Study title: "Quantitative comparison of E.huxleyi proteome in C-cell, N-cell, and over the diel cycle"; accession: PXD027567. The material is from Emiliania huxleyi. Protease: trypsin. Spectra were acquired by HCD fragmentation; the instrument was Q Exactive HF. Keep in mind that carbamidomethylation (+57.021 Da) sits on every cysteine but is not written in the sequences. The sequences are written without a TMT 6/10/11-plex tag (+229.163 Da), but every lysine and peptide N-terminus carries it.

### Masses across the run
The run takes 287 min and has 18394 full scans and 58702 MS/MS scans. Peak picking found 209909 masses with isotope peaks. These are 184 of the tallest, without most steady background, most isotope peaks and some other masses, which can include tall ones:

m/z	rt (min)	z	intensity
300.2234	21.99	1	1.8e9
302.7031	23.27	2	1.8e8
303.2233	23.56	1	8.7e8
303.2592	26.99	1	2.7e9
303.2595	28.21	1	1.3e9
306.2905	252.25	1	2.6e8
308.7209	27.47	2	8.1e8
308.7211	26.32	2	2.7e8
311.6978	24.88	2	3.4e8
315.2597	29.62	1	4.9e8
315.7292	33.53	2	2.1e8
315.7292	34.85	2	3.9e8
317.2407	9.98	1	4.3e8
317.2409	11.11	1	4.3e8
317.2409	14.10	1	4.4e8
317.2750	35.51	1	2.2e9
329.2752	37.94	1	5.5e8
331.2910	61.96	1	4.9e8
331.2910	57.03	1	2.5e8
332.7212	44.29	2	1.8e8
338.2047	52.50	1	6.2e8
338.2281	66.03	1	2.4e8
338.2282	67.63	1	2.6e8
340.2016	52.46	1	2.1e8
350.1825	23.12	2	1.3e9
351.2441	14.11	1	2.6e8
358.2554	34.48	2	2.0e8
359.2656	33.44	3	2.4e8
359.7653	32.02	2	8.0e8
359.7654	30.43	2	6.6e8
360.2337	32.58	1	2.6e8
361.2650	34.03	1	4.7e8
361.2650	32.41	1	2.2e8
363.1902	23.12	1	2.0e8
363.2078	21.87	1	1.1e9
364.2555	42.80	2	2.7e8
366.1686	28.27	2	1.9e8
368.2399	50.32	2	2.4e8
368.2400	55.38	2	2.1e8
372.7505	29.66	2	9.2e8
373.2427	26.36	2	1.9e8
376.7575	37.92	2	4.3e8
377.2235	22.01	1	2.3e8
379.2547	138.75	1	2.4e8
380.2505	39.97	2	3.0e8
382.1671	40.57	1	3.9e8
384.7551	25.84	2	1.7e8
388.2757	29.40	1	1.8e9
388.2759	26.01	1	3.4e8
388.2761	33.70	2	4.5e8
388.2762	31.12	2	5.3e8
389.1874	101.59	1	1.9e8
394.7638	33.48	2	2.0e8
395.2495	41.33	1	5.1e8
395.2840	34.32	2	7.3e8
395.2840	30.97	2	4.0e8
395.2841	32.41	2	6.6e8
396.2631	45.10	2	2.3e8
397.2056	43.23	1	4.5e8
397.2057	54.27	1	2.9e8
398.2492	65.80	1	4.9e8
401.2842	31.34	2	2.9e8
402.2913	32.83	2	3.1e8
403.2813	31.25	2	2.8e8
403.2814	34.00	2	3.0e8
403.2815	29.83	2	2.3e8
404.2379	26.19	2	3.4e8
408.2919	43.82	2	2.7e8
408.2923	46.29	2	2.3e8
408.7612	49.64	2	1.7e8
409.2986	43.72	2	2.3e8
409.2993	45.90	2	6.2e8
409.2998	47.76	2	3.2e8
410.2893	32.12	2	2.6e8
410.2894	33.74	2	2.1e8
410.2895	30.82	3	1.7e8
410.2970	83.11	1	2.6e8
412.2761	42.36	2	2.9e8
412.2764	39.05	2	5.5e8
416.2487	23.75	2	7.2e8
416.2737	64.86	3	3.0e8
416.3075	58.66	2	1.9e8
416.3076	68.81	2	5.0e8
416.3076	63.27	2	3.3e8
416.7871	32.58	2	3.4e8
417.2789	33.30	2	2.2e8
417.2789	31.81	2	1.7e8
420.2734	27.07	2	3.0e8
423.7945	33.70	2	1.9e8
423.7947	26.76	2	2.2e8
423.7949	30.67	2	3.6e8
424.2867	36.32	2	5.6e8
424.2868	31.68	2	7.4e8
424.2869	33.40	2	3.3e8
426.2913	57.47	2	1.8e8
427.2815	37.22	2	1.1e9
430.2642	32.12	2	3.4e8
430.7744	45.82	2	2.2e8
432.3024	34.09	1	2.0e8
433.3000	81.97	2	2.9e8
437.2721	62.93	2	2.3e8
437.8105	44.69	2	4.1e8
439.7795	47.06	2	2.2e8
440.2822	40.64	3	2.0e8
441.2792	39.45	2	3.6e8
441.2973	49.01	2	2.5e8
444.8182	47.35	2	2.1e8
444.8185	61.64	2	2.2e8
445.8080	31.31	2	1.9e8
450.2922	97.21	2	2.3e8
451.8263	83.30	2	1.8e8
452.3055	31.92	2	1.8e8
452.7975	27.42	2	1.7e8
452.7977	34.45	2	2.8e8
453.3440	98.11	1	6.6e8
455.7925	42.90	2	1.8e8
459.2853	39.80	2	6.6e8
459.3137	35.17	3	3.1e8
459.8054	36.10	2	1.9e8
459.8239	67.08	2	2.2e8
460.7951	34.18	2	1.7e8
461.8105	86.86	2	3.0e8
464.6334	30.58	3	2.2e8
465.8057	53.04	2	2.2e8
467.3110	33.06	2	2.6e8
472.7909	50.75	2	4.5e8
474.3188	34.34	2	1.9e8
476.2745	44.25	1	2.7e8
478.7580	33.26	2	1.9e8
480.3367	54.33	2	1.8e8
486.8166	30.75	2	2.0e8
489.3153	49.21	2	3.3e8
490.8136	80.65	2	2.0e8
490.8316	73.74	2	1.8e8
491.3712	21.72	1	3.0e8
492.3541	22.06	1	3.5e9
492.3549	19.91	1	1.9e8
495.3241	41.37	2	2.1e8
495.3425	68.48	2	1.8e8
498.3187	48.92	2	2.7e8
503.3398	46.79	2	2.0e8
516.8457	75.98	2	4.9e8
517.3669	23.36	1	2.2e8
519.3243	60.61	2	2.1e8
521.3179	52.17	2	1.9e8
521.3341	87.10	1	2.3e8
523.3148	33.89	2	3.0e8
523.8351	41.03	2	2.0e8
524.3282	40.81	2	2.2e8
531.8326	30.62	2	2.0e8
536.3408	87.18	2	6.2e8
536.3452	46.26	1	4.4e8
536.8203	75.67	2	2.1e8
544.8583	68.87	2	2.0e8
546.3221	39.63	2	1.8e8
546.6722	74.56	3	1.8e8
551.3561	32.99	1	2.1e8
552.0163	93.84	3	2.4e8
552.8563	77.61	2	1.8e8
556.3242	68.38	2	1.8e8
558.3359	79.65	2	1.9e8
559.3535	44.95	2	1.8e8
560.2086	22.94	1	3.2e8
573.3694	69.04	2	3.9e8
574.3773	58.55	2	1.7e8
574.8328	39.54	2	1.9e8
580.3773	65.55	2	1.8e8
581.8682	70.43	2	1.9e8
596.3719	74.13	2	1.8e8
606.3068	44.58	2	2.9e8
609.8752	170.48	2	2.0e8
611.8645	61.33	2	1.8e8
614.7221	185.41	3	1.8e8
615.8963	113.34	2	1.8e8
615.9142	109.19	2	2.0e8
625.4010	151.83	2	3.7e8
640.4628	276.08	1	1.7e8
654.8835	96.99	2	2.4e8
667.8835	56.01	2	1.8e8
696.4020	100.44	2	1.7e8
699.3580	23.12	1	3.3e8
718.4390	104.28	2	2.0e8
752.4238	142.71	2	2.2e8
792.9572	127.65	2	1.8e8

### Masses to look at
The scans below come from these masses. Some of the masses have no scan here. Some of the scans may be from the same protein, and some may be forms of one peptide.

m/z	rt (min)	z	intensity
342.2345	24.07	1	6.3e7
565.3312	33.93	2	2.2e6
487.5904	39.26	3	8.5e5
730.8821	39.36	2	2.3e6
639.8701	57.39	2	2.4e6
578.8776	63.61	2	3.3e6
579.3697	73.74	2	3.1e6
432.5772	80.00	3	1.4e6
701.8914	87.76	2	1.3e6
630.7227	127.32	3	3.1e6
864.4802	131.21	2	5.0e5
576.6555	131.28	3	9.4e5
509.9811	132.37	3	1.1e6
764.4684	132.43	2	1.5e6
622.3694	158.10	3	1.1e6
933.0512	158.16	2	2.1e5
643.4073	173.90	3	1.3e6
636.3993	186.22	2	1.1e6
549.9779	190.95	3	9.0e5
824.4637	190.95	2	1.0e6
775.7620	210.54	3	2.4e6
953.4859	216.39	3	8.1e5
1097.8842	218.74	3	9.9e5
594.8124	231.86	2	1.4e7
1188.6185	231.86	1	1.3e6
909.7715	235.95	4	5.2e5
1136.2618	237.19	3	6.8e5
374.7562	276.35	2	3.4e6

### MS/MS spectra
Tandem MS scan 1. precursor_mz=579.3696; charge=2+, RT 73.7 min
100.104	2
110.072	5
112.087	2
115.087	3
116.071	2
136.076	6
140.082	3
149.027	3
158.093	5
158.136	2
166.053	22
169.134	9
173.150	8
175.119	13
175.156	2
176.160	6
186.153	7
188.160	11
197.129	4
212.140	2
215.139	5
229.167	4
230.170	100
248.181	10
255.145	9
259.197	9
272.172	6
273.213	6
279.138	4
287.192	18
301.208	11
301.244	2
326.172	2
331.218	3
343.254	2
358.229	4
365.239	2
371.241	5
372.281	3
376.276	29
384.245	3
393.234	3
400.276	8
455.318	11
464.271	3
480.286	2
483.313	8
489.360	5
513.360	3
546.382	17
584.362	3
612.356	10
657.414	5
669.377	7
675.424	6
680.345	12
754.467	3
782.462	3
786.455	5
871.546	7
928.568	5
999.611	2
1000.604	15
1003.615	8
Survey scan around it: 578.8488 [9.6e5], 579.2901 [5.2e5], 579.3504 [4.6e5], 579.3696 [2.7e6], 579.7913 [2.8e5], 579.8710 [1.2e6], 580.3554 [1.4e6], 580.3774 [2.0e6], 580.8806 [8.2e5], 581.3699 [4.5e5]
Proposed sequence: GPVEGLK (prob. 99%)
Source protein: Uncharacterized protein (EMIHUDRAFT_466106, R1CRW0)
Peak annotations:
| m/z | ion |
|---|---|
| 230.170 | intact tag |
| 259.197 | a1 |
| 287.192 | b1 |
| 326.172 | int. PVE |
| 376.276 | y1 |
| 384.245 | b2 |
| 455.318 | a3 |
| 483.313 | b3 |
| 489.360 | y2 |
| 546.382 | y3 |
| 584.362 | a4 |
| 612.356 | b4 |
| 657.414 | y4-H2O |
| 669.377 | b5 |
| 675.424 | y4 |
| 754.467 | a6 |
| 782.462 | b6 |
| 871.546 | y6 |

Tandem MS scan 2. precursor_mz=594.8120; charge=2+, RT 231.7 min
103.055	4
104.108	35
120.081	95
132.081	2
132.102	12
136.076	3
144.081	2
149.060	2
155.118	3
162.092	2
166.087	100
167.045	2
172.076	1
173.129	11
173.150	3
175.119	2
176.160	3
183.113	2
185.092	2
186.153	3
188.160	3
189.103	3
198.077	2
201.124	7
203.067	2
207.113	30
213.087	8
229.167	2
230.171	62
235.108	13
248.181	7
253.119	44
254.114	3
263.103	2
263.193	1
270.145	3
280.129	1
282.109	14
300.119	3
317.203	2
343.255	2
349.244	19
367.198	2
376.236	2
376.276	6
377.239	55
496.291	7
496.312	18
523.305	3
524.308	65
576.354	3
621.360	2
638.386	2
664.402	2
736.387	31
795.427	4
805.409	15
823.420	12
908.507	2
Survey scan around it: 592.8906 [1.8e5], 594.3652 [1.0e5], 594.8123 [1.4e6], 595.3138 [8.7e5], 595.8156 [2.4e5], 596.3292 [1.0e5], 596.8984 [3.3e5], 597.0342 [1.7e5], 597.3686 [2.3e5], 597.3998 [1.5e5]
Proposed sequence: FFPDSLSF (prob. 99%)
Source protein: Photosystem I reaction center subunit IX (psaJ, Q4G3B8)
Peak annotations:
| m/z | ion |
|---|---|
| 120.081 | immonium F |
| 166.087 | y1 |
| 173.129 | int. SL-CO |
| 183.113 | int. SL-H2O |
| 185.092 | int. PD-CO |
| 201.124 | int. SL |
| 203.067 | int. DS |
| 213.087 | int. PD |
| 230.171 | intact tag |
| 235.108 | y2-H2O |
| 253.119 | y2 |
| 282.109 | int. PDS-H2O |
| 300.119 | int. PDS |
| 349.244 | a1 |
| 377.239 | b1 |
| 496.312 | a2 |
| 524.308 | b2 |
| 621.360 | b3 |
| 736.387 | b4 |
| 795.427 | a5 |
| 805.409 | b5-H2O |
| 823.420 | b5 |

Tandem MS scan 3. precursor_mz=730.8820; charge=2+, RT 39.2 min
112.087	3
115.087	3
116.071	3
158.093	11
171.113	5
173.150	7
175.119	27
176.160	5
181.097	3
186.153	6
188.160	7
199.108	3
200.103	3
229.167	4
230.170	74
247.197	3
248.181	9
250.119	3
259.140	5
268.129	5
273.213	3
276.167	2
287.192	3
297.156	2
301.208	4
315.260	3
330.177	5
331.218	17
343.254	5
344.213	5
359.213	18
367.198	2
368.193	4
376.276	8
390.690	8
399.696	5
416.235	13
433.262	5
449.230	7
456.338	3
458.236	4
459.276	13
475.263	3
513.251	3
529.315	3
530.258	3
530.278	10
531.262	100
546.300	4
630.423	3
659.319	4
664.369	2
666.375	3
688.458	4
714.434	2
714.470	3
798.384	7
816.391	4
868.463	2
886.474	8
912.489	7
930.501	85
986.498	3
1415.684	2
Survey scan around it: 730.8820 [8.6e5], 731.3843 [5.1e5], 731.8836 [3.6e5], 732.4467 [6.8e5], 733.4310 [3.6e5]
Proposed sequence: EGDPTSVAGAATR (prob. 99%)
Source protein: Uncharacterized protein (EHUX00137_LOCUS13665, A0A7S3S3X8)
Peak annotations:
| m/z | ion |
|---|---|
| 112.087 | immonium R-NH3 |
| 158.093 | y1-NH3 |
| 171.113 | int. VA |
| 175.119 | y1 |
| 181.097 | int. PT-H2O |
| 199.108 | int. PT |
| 200.103 | int. AGA |
| 230.170 | intact tag |
| 259.140 | y2-NH3 |
| 276.167 | y2 |
| 330.177 | y3-NH3 |
| 331.218 | a1 |
| 359.213 | b1 |
| 416.235 | b2 |
| 458.236 | y5-NH3 |
| 475.263 | y5 |
| 513.251 | b3-H2O |
| 531.262 | b3 |
| 546.300 | y6 |
| 798.384 | b6-H2O |
| 816.391 | b6 |
| 912.489 | y10-H2O |
| 930.501 | y10 |
| 986.498 | b8 |

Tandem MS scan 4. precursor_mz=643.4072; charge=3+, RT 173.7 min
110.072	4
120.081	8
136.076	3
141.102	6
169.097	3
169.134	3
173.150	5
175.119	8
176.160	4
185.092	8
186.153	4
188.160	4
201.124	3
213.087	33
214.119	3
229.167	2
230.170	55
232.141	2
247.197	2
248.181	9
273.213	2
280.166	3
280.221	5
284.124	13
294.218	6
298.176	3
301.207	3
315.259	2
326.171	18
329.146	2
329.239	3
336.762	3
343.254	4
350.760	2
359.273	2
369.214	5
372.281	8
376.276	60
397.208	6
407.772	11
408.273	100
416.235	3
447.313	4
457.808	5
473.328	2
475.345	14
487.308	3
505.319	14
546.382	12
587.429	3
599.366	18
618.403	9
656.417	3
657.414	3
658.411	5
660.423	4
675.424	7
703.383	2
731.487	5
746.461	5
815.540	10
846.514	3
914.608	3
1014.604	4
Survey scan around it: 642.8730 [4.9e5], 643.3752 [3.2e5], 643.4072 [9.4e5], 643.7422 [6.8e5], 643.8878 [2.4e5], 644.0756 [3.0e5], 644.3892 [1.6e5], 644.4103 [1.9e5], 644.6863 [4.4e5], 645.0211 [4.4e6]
Proposed sequence: KLDVPADLLEK (prob. 99%)
Source protein: Phosphoglycolate phosphatase (EHUX00137_LOCUS22145, A0A7S3WGU5)
Peak annotations:
| m/z | ion |
|---|---|
| 141.102 | int. PA-CO |
| 169.097 | int. PA |
| 230.170 | intact tag |
| 284.124 | int. PAD |
| 294.218 | b1++ |
| 350.760 | b2++ |
| 376.276 | y1 |
| 397.208 | int. PADL |
| 408.273 | b3++ |
| 457.808 | b4++ |
| 487.308 | y2-H2O |
| 505.319 | y2 |
| 587.429 | b1 |
| 599.366 | b7++ |
| 618.403 | y3 |
| 731.487 | y4 |
| 815.540 | b3 |
| 846.514 | y5 |
| 914.608 | b4 |
| 1014.604 | y7 |

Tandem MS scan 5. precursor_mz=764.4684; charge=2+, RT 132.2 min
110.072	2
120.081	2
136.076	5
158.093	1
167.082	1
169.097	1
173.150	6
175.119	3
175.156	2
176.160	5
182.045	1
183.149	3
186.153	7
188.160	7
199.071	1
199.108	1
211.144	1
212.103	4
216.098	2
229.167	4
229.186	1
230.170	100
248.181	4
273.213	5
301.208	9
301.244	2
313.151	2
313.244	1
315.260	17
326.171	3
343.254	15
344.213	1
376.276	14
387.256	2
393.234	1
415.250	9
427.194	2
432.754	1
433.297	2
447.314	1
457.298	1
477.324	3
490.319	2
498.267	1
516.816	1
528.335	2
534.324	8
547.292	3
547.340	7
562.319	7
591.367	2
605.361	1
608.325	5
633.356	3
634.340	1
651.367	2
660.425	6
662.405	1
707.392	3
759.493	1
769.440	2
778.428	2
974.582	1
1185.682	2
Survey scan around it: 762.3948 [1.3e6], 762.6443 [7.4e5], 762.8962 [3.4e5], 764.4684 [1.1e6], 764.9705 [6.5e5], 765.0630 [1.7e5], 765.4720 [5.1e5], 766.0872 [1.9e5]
Proposed sequence: LPNTNVLGNK (prob. 99%)
Source protein: Uncharacterized protein (EMIHUDRAFT_436513, R1C2X0)
Peak annotations:
| m/z | ion |
|---|---|
| 230.170 | intact tag |
| 313.151 | int. PNT |
| 315.260 | a1 |
| 343.254 | b1 |
| 376.276 | y1 |
| 427.194 | int. PNTN |
| 490.319 | y2 |
| 547.340 | y3 |
| 660.425 | y4 |
| 759.493 | y5 |
| 769.440 | b5 |
| 974.582 | y7 |
| 1185.682 | y9 |

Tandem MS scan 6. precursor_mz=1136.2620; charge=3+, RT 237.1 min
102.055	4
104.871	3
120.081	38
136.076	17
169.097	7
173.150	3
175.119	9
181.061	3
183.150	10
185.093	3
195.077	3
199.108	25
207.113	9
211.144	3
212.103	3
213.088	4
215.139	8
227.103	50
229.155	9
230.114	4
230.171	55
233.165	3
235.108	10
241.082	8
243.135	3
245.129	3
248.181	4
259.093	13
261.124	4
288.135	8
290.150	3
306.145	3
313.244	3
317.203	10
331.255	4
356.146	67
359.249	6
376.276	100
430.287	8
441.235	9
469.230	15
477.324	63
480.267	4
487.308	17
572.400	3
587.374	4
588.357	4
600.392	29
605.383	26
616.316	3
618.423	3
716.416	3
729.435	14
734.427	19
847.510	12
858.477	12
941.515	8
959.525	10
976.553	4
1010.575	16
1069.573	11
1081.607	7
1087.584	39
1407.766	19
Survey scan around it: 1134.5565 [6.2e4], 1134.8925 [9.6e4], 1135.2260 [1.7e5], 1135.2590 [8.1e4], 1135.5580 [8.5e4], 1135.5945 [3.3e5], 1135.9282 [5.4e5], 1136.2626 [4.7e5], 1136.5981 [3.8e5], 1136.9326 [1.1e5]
Proposed sequence: SLGLEETQPEEIFSSSFAAAAYLEQTK at M+2 (prob. 99%)
Source protein: Phosphoglycolate phosphatase (EHUX00137_LOCUS22145, A0A7S3WGU5)
Peak annotations:
| m/z | ion |
|---|---|
| 102.055 | immonium E |
| 120.081 | immonium F |
| 136.076 | immonium Y |
| 199.108 | int. PE-CO |
| 207.113 | int. FS-CO |
| 212.103 | int. TQ-H2O |
| 215.139 | int. LE-CO |
| 227.103 | int. PE |
| 230.114 | int. TQ |
| 230.171 | intact tag |
| 235.108 | int. FS |
| 241.082 | int. EE-H2O |
| 243.135 | int. LE |
| 259.093 | int. EE |
| 288.135 | int. SFA-H2O |
| 290.150 | int. FAA |
| 306.145 | int. SFA |
| 317.203 | b1 |
| 356.146 | int. PEE |
| 359.249 | y1-NH3 |
| 376.276 | y1 |
| 430.287 | b2 |
| 469.230 | int. PEEI |
| 477.324 | y2 |
| 487.308 | b3 |
| 572.400 | a4 |
| 587.374 | y3-H2O |
| 588.357 | y3-NH3 |
| 600.392 | b4 |
| 605.383 | y3 |
| 716.416 | y4-H2O |
| 729.435 | b5 |
| 734.427 | y4 |
| 847.510 | y5 |
| 858.477 | b6 |
| 941.515 | b7-H2O |
| 959.525 | b7 |
| 1010.575 | y6 |
| 1069.573 | b8-H2O |
| 1081.607 | y7 |
| 1087.584 | b8 |

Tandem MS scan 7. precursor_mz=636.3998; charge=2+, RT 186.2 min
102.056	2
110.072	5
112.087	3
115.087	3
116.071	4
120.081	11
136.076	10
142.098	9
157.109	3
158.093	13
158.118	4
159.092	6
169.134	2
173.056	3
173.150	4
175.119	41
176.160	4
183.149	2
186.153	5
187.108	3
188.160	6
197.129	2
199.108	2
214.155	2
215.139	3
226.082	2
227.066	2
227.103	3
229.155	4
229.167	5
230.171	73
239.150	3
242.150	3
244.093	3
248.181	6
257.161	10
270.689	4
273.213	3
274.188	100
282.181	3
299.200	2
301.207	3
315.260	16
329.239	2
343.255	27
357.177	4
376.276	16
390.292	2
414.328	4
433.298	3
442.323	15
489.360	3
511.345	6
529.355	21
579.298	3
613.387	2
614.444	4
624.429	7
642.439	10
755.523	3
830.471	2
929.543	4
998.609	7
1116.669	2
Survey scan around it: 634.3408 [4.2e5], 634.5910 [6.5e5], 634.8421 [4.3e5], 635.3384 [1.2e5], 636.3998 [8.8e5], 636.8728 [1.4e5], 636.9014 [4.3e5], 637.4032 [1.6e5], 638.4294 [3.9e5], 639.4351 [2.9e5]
Proposed sequence: LVSILQDVR (prob. 99%)
Source protein: Alanine--tRNA ligase (EHUX00137_LOCUS12508, A0A7S3W974)
Peak annotations:
| m/z | ion |
|---|---|
| 112.087 | immonium R-NH3 |
| 157.109 | y1-H2O |
| 158.093 | y1-NH3 |
| 175.119 | y1 |
| 187.108 | int. VS |
| 214.155 | int. LQ-CO |
| 230.171 | intact tag |
| 242.150 | int. LQ |
| 244.093 | int. QD |
| 257.161 | y2-NH3 |
| 274.188 | y2 |
| 315.260 | a1 |
| 343.255 | b1 |
| 357.177 | int. LQD |
| 414.328 | a2 |
| 442.323 | b2 |
| 511.345 | b3-H2O |
| 529.355 | b3 |
| 614.444 | a4 |
| 624.429 | b4-H2O |
| 642.439 | b4 |
| 755.523 | b5 |
| 830.471 | y7 |
| 929.543 | y8 |
| 998.609 | b7 |

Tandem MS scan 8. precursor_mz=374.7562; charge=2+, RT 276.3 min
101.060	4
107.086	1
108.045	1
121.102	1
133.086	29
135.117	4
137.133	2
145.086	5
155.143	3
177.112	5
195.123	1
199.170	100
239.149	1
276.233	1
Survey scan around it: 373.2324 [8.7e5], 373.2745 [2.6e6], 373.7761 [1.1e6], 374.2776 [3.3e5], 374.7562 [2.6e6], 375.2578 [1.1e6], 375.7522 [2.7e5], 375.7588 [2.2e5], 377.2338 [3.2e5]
Proposed sequence: not identified

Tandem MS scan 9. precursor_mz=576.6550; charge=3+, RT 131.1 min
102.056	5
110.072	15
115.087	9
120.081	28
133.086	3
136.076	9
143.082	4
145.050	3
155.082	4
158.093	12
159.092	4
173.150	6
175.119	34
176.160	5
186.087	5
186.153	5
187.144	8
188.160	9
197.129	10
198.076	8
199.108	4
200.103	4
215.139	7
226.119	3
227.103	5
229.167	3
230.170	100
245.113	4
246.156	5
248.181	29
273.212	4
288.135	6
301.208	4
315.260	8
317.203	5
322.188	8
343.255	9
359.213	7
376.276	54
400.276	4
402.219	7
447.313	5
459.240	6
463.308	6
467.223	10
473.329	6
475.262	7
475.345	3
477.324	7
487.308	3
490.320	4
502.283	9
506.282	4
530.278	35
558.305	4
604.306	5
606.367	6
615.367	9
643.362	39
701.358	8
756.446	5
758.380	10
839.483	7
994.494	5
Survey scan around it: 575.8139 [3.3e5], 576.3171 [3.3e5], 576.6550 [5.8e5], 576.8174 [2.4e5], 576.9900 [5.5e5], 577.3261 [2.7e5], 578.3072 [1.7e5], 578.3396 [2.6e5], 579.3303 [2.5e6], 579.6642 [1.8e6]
Proposed sequence: GDGALLTLGPEQTAR (prob. 99%)
Source protein: Alanine--tRNA ligase (EHUX00137_LOCUS12508, A0A7S3W974)
Peak annotations:
| m/z | ion |
|---|---|
| 102.056 | immonium E |
| 158.093 | y1-NH3 |
| 175.119 | y1 |
| 230.170 | intact tag |
| 246.156 | y2 |
| 402.219 | b2 |
| 459.240 | b3 |
| 475.262 | y4 |
| 502.283 | a4 |
| 530.278 | b4 |
| 604.306 | y5 |
| 615.367 | a5 |
| 643.362 | b5 |
| 701.358 | y6 |
| 756.446 | b6 |
| 758.380 | y7 |
| 839.483 | b7-H2O |

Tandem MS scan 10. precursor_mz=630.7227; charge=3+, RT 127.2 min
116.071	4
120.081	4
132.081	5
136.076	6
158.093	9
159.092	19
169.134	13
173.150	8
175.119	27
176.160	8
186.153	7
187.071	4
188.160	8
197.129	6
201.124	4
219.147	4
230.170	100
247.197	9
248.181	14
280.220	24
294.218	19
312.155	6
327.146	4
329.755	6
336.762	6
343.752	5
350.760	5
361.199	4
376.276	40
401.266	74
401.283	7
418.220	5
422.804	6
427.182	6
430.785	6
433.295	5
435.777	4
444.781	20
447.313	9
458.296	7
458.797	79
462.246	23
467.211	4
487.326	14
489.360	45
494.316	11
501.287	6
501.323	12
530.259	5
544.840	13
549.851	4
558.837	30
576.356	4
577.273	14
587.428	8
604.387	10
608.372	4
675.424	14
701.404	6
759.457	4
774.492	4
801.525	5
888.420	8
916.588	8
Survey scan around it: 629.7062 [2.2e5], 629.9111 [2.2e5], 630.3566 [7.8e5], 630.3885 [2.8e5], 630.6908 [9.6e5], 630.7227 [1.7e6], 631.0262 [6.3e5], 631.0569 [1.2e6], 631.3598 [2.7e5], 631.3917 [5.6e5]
Proposed sequence: KLTDAEVADLK (prob. 99%)
Source protein: Uncharacterized protein (EMIHUDRAFT_466106, R1CRW0)
Peak annotations:
| m/z | ion |
|---|---|
| 230.170 | intact tag |
| 294.218 | b1++ |
| 350.760 | b2++ |
| 376.276 | y1 |
| 401.283 | b3++ |
| 458.797 | b4++ |
| 489.360 | y2 |
| 494.316 | b5++ |
| 558.837 | b6++ |
| 587.428 | b1 |
| 604.387 | y3 |
| 608.372 | b7++ |
| 675.424 | y4 |
| 701.404 | b9++ |
| 774.492 | y5 |
| 916.588 | b4 |

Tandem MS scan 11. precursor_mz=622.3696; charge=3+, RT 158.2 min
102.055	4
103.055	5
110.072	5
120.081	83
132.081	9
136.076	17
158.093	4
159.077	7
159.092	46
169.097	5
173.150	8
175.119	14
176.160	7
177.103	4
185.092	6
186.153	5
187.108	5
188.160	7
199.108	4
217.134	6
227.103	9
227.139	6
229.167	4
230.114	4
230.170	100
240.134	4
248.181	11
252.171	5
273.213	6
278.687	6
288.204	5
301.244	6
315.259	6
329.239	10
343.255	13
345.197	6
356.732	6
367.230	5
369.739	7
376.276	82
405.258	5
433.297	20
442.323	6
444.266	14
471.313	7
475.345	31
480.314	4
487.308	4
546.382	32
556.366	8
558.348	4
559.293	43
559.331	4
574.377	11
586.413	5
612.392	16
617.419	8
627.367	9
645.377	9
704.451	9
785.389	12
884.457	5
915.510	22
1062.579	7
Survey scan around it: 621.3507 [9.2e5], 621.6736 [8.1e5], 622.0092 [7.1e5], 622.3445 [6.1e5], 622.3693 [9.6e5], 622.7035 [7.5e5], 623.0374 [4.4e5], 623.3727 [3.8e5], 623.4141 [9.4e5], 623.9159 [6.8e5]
Proposed sequence: LQSSVGGGFVSAAVK (prob. 99%)
Source protein: Uncharacterized protein (EMIHUDRAFT_436513, R1C2X0)
Peak annotations:
| m/z | ion |
|---|---|
| 120.081 | immonium F |
| 230.114 | int. SAA |
| 230.170 | intact tag |
| 315.259 | a1 |
| 343.255 | b1 |
| 376.276 | y1 |
| 471.313 | b2 |
| 475.345 | y2 |
| 546.382 | y3 |
| 558.348 | b3 |
| 617.419 | y4 |
| 627.367 | b4-H2O |
| 645.377 | b4 |
| 704.451 | y5 |
| 915.510 | b8 |
| 1062.579 | b9 |

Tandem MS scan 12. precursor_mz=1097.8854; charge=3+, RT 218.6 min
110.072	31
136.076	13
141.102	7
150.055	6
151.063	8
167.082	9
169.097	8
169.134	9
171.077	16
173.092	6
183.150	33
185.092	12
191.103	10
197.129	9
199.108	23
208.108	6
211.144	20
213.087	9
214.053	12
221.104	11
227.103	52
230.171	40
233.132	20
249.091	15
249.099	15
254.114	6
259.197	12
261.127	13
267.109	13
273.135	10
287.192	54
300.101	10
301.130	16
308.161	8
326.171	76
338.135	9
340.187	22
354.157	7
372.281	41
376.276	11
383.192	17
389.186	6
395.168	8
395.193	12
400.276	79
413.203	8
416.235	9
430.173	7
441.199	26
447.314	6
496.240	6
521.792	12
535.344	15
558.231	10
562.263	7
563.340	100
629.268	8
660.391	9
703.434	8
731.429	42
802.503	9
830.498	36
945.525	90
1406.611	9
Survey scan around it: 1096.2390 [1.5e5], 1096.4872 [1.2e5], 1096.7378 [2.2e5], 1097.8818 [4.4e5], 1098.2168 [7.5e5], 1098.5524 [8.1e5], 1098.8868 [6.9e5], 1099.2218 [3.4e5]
Proposed sequence: no confident match

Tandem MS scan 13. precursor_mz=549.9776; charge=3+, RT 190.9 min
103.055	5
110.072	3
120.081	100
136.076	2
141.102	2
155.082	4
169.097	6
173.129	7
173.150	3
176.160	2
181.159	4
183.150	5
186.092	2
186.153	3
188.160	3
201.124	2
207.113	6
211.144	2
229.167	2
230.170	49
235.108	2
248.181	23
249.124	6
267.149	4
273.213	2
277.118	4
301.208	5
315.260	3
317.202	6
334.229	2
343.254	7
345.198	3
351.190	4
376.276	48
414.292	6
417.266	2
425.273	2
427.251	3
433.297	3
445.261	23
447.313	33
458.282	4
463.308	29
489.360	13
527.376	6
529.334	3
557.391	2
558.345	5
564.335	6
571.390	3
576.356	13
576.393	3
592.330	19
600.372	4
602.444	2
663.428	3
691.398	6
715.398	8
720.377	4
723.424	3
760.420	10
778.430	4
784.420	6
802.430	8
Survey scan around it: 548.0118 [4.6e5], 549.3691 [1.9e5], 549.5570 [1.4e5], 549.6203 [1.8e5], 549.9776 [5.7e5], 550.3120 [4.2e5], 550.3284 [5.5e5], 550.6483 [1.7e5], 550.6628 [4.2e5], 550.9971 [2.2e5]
Proposed sequence: SQFVSFFEAK (prob. 99%)
Source protein: Alanine--tRNA ligase (EHUX00137_LOCUS12508, A0A7S3W974)
Peak annotations:
| m/z | ion |
|---|---|
| 120.081 | immonium F |
| 207.113 | int. SF-CO |
| 230.170 | intact tag |
| 235.108 | int. SF |
| 249.124 | int. FE-CO |
| 277.118 | int. FE |
| 317.202 | b1 |
| 376.276 | y1 |
| 417.266 | a2 |
| 427.251 | b2-H2O |
| 445.261 | b2 |
| 447.313 | y2 |
| 558.345 | y3-H2O |
| 564.335 | a3 |
| 576.356 | y3 |
| 592.330 | b3 |
| 691.398 | b4 |
| 723.424 | y4 |
| 760.420 | b5-H2O |
| 778.430 | b5 |
Probably mixed in: LWADSIASISK (3+, m/z 550.33): y2 463.308, b2 529.334, y3 576.393, b3 600.372, y4 663.428, b4 715.398, b5 802.430

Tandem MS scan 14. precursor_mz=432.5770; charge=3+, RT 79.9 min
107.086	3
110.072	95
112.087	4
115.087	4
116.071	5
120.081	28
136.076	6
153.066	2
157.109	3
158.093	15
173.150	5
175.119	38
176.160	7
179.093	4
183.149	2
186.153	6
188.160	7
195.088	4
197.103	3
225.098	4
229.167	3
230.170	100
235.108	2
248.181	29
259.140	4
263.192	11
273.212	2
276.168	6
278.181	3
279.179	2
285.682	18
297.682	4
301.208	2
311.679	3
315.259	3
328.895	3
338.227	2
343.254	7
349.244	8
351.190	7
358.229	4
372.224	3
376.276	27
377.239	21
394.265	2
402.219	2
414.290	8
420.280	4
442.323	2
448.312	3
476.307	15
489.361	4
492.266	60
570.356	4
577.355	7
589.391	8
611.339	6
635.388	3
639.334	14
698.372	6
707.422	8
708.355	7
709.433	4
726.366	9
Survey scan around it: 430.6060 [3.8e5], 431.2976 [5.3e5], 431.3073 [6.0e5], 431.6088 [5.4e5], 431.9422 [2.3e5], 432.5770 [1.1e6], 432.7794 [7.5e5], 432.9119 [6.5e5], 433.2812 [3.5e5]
Proposed sequence: FDFSHGK (prob. 90%)
Source protein: Alanine--tRNA ligase (EHUX00137_LOCUS12508, A0A7S3W974)
Peak annotations:
| m/z | ion |
|---|---|
| 110.072 | immonium H |
| 120.081 | immonium F |
| 195.088 | int. HG |
| 197.103 | int. SH-CO |
| 225.098 | int. SH |
| 230.170 | intact tag |
| 235.108 | int. FS |
| 285.682 | y3++ |
| 349.244 | a1 |
| 376.276 | y1 |
| 377.239 | b1 |
| 492.266 | b2 |
| 570.356 | y3 |
| 611.339 | a3 |
| 639.334 | b3 |
| 698.372 | a4 |
| 708.355 | b4-H2O |
| 726.366 | b4 |

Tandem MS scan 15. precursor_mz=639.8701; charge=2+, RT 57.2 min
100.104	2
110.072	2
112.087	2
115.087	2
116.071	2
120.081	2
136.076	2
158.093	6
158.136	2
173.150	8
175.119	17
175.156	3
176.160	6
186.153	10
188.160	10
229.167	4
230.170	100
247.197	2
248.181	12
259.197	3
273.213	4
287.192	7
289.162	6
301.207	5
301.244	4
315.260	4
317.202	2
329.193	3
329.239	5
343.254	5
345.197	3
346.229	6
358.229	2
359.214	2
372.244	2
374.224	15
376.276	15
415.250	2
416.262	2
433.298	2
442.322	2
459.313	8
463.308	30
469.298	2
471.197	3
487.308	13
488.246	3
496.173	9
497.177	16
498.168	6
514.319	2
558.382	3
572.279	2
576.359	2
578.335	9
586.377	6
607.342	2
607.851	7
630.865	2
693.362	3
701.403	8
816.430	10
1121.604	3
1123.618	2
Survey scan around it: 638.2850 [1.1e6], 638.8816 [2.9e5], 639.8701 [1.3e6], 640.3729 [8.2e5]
Proposed sequence: GSLVDDSK (prob. 99%)
Source protein: Alanine--tRNA ligase (EHUX00137_LOCUS12508, A0A7S3W974)
Peak annotations:
| m/z | ion |
|---|---|
| 230.170 | intact tag |
| 259.197 | a1 |
| 287.192 | b1 |
| 346.229 | a2 |
| 374.224 | b2 |
| 376.276 | y1 |
| 459.313 | a3 |
| 463.308 | y2 |
| 469.298 | b3-H2O |
| 487.308 | b3 |
| 558.382 | a4 |
| 578.335 | y3 |
| 586.377 | b4 |
| 630.865 | prec-H2O++ |
| 693.362 | y4 |
| 701.403 | b5 |
| 816.430 | b6 |

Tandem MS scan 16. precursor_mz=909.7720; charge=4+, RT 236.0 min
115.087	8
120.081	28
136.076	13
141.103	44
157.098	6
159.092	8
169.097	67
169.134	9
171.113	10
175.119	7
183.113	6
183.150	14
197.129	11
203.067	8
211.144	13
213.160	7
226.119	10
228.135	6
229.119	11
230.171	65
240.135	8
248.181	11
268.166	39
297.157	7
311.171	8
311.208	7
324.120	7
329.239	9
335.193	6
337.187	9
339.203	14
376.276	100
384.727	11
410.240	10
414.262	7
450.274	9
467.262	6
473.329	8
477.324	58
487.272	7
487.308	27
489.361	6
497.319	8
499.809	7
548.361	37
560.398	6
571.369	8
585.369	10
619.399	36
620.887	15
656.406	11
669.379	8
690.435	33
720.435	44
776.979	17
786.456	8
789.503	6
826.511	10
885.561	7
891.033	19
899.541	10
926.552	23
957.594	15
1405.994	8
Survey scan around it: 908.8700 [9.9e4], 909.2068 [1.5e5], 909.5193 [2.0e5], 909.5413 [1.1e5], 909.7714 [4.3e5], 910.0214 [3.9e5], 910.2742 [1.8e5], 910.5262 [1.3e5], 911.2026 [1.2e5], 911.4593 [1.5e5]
Proposed sequence: ESAVKPVAAQIVEAIIDDDSPAPAVAAATK at M+1 (prob. 99%)
Source protein: Uncharacterized protein (EMIHUDRAFT_466106, R1CRW0)
Peak annotations:
| m/z | ion |
|---|---|
| 141.103 | int. PA-CO |
| 169.097 | int. PA |
| 169.134 | int. PV-CO |
| 171.113 | int. AV |
| 197.129 | int. PV |
| 203.067 | int. DS |
| 213.160 | int. IV |
| 229.119 | int. VE |
| 230.171 | intact tag |
| 240.135 | int. APA |
| 268.166 | int. PVA |
| 337.187 | int. PAPA |
| 339.203 | int. PVAA |
| 376.276 | y1 |
| 410.240 | int. PAVAA |
| 467.262 | int. PVAAQ |
| 477.324 | y2 |
| 487.308 | b5++ |
| 548.361 | y3 |
| 585.369 | b7++ |
| 619.399 | y4 |
| 620.887 | b8++ |
| 656.406 | b9++ |
| 690.435 | y5 |
| 720.435 | b10++ |
| 776.979 | b11++ |
| 789.503 | y6 |
| 826.511 | b12++ |
| 891.033 | b13++ |
| 926.552 | b14++ |
| 957.594 | y8 |

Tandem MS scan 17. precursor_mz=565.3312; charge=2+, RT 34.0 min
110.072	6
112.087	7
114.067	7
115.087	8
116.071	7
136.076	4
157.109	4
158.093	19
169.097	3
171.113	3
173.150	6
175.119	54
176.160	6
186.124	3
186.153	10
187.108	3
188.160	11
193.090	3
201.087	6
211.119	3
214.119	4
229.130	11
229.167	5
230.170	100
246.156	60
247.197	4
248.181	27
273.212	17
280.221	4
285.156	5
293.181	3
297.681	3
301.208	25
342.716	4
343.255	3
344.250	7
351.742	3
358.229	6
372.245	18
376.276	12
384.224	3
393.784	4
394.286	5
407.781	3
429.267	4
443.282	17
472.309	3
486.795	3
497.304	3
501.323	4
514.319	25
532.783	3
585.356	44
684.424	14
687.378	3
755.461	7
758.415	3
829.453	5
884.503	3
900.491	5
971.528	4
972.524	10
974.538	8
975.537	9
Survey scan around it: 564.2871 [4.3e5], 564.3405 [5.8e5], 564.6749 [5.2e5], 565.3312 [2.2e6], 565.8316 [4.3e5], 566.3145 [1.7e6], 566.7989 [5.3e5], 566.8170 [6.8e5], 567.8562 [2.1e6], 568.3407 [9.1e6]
Proposed sequence: AAAAAVAEAR (prob. 98%)
Source protein: Alanine--tRNA ligase (EHUX00137_LOCUS12508, A0A7S3W974)
Peak annotations:
| m/z | ion |
|---|---|
| 112.087 | immonium R-NH3 |
| 157.109 | y1-H2O |
| 158.093 | y1-NH3 |
| 171.113 | int. AV |
| 175.119 | y1 |
| 201.087 | int. AE |
| 214.119 | int. AAA |
| 229.130 | y2-NH3 |
| 230.170 | intact tag |
| 246.156 | y2 |
| 273.212 | a1 |
| 285.156 | int. AAAA |
| 301.208 | b1 |
| 344.250 | a2 |
| 372.245 | b2 |
| 443.282 | b3 |
| 514.319 | b4 |
| 585.356 | b5 |
| 684.424 | b6 |
| 687.378 | y7 |
| 755.461 | b7 |
| 758.415 | y8 |
| 829.453 | y9 |
| 884.503 | b8 |

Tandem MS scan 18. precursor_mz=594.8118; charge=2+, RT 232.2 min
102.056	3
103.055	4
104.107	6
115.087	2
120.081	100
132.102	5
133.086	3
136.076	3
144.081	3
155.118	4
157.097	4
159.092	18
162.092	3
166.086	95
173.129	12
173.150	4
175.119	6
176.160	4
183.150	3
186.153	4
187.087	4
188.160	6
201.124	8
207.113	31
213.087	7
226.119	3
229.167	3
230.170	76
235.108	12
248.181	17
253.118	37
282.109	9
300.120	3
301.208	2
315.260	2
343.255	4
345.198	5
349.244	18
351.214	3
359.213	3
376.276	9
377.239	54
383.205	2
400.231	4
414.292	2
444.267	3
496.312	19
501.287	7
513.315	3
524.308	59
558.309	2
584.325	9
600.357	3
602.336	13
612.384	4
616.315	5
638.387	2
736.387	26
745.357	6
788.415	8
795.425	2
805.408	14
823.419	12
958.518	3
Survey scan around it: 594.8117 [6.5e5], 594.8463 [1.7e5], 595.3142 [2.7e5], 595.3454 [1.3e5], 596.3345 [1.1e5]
Same precursor as scan 2. Recurring here: scan 2's b1, b2, b4, b5, y1 and y2.
Proposed sequence: FFPDSLSF (prob. 99%)
Source protein: Photosystem I reaction center subunit IX (psaJ, Q4G3B8)
Peak annotations:
| m/z | ion |
|---|---|
| 120.081 | immonium F |
| 166.086 | y1 |
| 173.129 | int. SL-CO |
| 201.124 | int. SL |
| 213.087 | int. PD |
| 230.170 | intact tag |
| 235.108 | y2-H2O |
| 253.118 | y2 |
| 282.109 | int. PDS-H2O |
| 300.120 | int. PDS |
| 349.244 | a1 |
| 377.239 | b1 |
| 496.312 | a2 |
| 524.308 | b2 |
| 736.387 | b4 |
| 795.425 | a5 |
| 805.408 | b5-H2O |
| 823.419 | b5 |

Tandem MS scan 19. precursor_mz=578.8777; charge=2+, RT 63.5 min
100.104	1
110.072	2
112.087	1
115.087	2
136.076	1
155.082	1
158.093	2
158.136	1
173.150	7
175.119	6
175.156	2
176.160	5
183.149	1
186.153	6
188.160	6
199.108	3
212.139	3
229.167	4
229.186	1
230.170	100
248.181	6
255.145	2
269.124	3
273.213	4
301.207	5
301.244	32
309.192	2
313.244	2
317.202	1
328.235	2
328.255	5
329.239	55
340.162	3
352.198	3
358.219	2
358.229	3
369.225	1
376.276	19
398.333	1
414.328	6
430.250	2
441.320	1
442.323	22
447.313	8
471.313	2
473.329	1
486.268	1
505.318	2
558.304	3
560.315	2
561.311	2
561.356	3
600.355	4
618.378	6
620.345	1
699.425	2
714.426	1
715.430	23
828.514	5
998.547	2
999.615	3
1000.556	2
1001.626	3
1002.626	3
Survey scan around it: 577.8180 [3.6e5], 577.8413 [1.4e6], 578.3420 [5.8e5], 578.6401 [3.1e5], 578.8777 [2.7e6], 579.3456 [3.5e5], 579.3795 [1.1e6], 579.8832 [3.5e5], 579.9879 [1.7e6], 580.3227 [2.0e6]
Proposed sequence: VLPGNAK (prob. 90%)
Source protein: Alanine--tRNA ligase (EHUX00137_LOCUS12508, A0A7S3W974)
Peak annotations:
| m/z | ion |
|---|---|
| 155.082 | int. PG |
| 230.170 | intact tag |
| 269.124 | int. PGN |
| 301.244 | a1 |
| 329.239 | b1 |
| 340.162 | int. PGNA |
| 358.219 | y5++ |
| 376.276 | y1 |
| 414.328 | a2 |
| 442.323 | b2 |
| 447.313 | y2 |
| 561.356 | y3 |
| 618.378 | y4 |
| 715.430 | y5 |
| 828.514 | y6 |

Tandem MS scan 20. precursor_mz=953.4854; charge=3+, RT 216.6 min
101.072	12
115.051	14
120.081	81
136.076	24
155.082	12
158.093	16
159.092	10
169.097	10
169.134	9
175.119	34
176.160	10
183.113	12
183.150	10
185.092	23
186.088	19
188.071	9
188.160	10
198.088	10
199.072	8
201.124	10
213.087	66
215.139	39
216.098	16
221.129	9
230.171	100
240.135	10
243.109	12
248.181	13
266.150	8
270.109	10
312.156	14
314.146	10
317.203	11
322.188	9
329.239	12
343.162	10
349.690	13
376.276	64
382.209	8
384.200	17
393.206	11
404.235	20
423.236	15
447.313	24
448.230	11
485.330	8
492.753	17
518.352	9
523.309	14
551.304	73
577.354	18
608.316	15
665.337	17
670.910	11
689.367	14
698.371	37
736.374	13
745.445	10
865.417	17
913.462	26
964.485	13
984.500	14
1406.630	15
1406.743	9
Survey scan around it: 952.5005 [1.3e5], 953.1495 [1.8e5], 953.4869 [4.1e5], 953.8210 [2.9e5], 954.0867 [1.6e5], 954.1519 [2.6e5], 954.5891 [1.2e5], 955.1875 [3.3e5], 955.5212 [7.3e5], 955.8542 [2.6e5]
Proposed sequence: SSFFSQAGGQVPDVGSLVEAGGGATFR at M+1 (prob. 99%)
Source protein: Alanine--tRNA ligase (EHUX00137_LOCUS12508, A0A7S3W974)
Peak annotations:
| m/z | ion |
|---|---|
| 101.072 | immonium Q |
| 120.081 | immonium F |
| 158.093 | y1-NH3 |
| 175.119 | y1 |
| 186.088 | int. AGG |
| 230.171 | intact tag |
| 243.109 | int. GGQ |
| 312.156 | int. VPD |
| 314.146 | int. QAGG |
| 317.203 | b1 |
| 322.188 | y2 |
| 382.209 | int. GQVP |
| 404.235 | b2 |
| 423.236 | y3 |
| 523.309 | a3 |
| 551.304 | b3 |
| 608.316 | y6 |
| 665.337 | y7 |
| 698.371 | b4 |
| 736.374 | y8 |
| 865.417 | y9 |
| 913.462 | b6 |
| 964.485 | y10 |
| 984.500 | b7 |

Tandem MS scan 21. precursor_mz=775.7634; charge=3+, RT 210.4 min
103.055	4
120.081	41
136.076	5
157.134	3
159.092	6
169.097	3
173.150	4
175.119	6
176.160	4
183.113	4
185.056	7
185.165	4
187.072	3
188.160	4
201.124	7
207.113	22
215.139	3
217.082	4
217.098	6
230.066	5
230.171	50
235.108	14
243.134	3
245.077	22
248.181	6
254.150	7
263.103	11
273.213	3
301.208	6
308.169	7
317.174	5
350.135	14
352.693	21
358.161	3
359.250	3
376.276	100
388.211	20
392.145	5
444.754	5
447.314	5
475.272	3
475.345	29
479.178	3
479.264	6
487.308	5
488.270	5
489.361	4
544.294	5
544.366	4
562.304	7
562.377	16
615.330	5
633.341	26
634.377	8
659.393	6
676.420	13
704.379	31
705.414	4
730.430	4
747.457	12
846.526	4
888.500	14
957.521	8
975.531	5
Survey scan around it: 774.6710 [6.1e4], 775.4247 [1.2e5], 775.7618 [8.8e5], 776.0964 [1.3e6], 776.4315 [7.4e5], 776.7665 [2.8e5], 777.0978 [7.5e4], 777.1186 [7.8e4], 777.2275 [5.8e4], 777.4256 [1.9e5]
Proposed sequence: ASSSAAALSFDELVANSVK (prob. 99%)
Source protein: Uncharacterized protein (EMIHUDRAFT_466106, R1CRW0)
Peak annotations:
| m/z | ion |
|---|---|
| 120.081 | immonium F |
| 183.113 | int. LS-H2O |
| 201.124 | int. LS |
| 207.113 | int. SF-CO |
| 215.139 | int. EL-CO |
| 217.082 | int. DE-CO |
| 217.098 | int. SF-H2O |
| 230.171 | intact tag |
| 235.108 | int. SF |
| 243.134 | int. EL |
| 245.077 | int. DE |
| 263.103 | int. FD |
| 273.213 | a1 |
| 301.208 | b1 |
| 350.135 | int. SFD |
| 358.161 | int. DEL |
| 359.250 | y1-NH3 |
| 376.276 | y1 |
| 392.145 | int. FDE |
| 475.272 | b3 |
| 475.345 | y2 |
| 479.178 | int. SFDE |
| 544.294 | b4-H2O |
| 544.366 | y3-H2O |
| 562.304 | b4 |
| 562.377 | y3 |
| 615.330 | b5-H2O |
| 633.341 | b5 |
| 659.393 | y4-NH3 |
| 676.420 | y4 |
| 704.379 | b6 |
| 730.430 | y5-NH3 |
| 747.457 | y5 |
| 846.526 | y6 |
| 888.500 | b8 |
| 957.521 | b9-H2O |
| 975.531 | b9 |

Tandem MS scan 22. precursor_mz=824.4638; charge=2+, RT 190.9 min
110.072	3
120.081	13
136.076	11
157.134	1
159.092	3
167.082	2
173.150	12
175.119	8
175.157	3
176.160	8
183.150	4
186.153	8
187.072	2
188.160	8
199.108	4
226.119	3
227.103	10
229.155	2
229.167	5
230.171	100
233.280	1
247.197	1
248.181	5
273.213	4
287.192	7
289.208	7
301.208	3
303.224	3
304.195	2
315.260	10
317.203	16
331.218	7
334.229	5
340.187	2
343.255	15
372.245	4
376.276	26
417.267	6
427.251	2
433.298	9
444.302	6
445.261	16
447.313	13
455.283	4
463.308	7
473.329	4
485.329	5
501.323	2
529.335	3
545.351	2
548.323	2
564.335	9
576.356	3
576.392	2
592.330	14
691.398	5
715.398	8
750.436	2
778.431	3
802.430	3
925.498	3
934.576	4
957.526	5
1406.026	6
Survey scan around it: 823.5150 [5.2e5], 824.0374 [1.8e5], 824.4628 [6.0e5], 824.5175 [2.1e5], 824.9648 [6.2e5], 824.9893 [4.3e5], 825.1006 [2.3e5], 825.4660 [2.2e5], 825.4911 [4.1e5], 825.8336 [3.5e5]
Same neutral mass as scan 13, at another charge and at about the same time. The peaks in common include that scan's b1, b2, b3, b4, b5, y1, y2 and y3.
Proposed sequence: SQFVSFFEAK (prob. 99%)
Source protein: Alanine--tRNA ligase (EHUX00137_LOCUS12508, A0A7S3W974)
Peak annotations:
| m/z | ion |
|---|---|
| 120.081 | immonium F |
| 230.171 | intact tag |
| 289.208 | a1 |
| 317.203 | b1 |
| 376.276 | y1 |
| 417.267 | a2 |
| 427.251 | b2-H2O |
| 445.261 | b2 |
| 447.313 | y2 |
| 564.335 | a3 |
| 576.356 | y3 |
| 592.330 | b3 |
| 691.398 | b4 |
| 750.436 | a5 |
| 778.431 | b5 |
| 925.498 | b6 |
| 957.526 | y6 |
Probably mixed in: LWADSIASISK (2+, m/z 824.99): y2 463.308, b2 529.335, y3 576.392, b4 715.398, b5 802.430, y7 934.576

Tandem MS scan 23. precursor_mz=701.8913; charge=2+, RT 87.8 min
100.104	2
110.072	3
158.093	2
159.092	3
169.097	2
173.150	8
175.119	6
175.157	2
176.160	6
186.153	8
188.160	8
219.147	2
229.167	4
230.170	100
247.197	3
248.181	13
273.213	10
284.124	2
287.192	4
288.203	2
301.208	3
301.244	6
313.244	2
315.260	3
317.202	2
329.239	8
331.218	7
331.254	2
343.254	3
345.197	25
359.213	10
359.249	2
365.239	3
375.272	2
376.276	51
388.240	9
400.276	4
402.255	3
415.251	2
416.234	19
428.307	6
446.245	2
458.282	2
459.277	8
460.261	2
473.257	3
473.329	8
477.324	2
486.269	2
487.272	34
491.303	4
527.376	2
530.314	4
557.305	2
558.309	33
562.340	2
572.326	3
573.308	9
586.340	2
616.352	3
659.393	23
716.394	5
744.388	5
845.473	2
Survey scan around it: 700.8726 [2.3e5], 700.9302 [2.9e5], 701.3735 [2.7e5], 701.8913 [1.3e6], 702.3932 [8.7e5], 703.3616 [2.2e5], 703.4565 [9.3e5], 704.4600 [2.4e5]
Proposed sequence: DAAAWPADK (prob. 99%)
Source protein: Alanine--tRNA ligase (EHUX00137_LOCUS12508, A0A7S3W974)
Peak annotations:
| m/z | ion |
|---|---|
| 159.092 | immonium W |
| 169.097 | int. PA |
| 230.170 | intact tag |
| 284.124 | int. PAD |
| 317.202 | a1 |
| 345.197 | b1 |
| 359.249 | y1-NH3 |
| 376.276 | y1 |
| 388.240 | a2 |
| 416.234 | b2 |
| 459.277 | a3 |
| 487.272 | b3 |
| 491.303 | y2 |
| 530.314 | a4 |
| 558.309 | b4 |
| 562.340 | y3 |
| 659.393 | y4 |
| 716.394 | a5 |
| 744.388 | b5 |
| 845.473 | y5 |

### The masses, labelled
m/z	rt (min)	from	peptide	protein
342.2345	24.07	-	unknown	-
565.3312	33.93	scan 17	AAAAAVAEAR	Alanine--tRNA ligase (A0A7S3W974)
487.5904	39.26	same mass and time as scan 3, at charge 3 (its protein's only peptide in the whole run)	EGDPTSVAGAATR	Uncharacterized protein (A0A7S3S3X8) (rests on one peptide)
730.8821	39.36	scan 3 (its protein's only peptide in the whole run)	EGDPTSVAGAATR	Uncharacterized protein (A0A7S3S3X8) (rests on one peptide)
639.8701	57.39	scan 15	GSLVDDSK	Alanine--tRNA ligase (A0A7S3W974)
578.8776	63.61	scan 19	VLPGNAK	Alanine--tRNA ligase (A0A7S3W974)
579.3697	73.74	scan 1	GPVEGLK	Uncharacterized protein (R1CRW0)
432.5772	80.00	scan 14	FDFSHGK	Alanine--tRNA ligase (A0A7S3W974)
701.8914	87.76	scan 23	DAAAWPADK	Alanine--tRNA ligase (A0A7S3W974)
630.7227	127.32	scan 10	KLTDAEVADLK	Uncharacterized protein (R1CRW0)
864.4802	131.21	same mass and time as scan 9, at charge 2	GDGALLTLGPEQTAR	Alanine--tRNA ligase (A0A7S3W974)
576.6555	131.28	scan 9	GDGALLTLGPEQTAR	Alanine--tRNA ligase (A0A7S3W974)
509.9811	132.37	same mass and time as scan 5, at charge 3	LPNTNVLGNK	Uncharacterized protein (R1C2X0)
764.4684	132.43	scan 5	LPNTNVLGNK	Uncharacterized protein (R1C2X0)
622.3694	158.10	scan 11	LQSSVGGGFVSAAVK	Uncharacterized protein (R1C2X0)
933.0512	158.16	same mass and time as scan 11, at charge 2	LQSSVGGGFVSAAVK	Uncharacterized protein (R1C2X0)
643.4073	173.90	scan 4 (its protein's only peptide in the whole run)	KLDVPADLLEK	Phosphoglycolate phosphatase (A0A7S3WGU5) (rests on one peptide)
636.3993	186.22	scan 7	LVSILQDVR	Alanine--tRNA ligase (A0A7S3W974)
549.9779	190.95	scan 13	SQFVSFFEAK	Alanine--tRNA ligase (A0A7S3W974)
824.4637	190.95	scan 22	SQFVSFFEAK	Alanine--tRNA ligase (A0A7S3W974)
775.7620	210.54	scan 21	ASSSAAALSFDELVANSVK	Uncharacterized protein (R1CRW0)
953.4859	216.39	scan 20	SSFFSQAGGQVPDVGSLVEAGGGATFR at M+1	Alanine--tRNA ligase (A0A7S3W974)
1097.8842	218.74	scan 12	unknown	-
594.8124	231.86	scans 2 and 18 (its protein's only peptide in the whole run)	FFPDSLSF	psaJ (rests on one peptide)
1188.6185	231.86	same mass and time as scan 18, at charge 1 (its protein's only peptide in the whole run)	FFPDSLSF	psaJ (rests on one peptide)
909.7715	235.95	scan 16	ESAVKPVAAQIVEAIIDDDSPAPAVAAATK at M+1	Uncharacterized protein (R1CRW0)
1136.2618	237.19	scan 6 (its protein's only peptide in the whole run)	SLGLEETQPEEIFSSSFAAAAYLEQTK at M+2	Phosphoglycolate phosphatase (A0A7S3WGU5) (rests on one peptide)
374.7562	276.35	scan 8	unknown	-

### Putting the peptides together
- Scans 1, 10, 16 and 21: 4 peptides of Uncharacterized protein (EMIHUDRAFT_466106, R1CRW0). These scans cover residues 58-64, 91-120, 132-150 and 159-169 of its 178 residues.
- Scans 4 and 6: 2 peptides of Phosphoglycolate phosphatase (EHUX00137_LOCUS22145, A0A7S3WGU5). These scans cover residues 82-92 and 148-174 of its 371 residues.
- Scans 5 and 11: 2 peptides of Uncharacterized protein (EMIHUDRAFT_436513, R1C2X0). These scans cover residues 29-43 and 123-132 of its 148 residues.
- Scans 7, 9, 13, 14, 15, 17, 19, 20, 22 and 23: 9 peptides of Alanine--tRNA ligase (EHUX00137_LOCUS12508, A0A7S3W974). These scans cover residues 76-84, 87-96, 240-246, 321-329, 544-558, 611-637, 703-710, 713-719 and 945-954 of its 984 residues.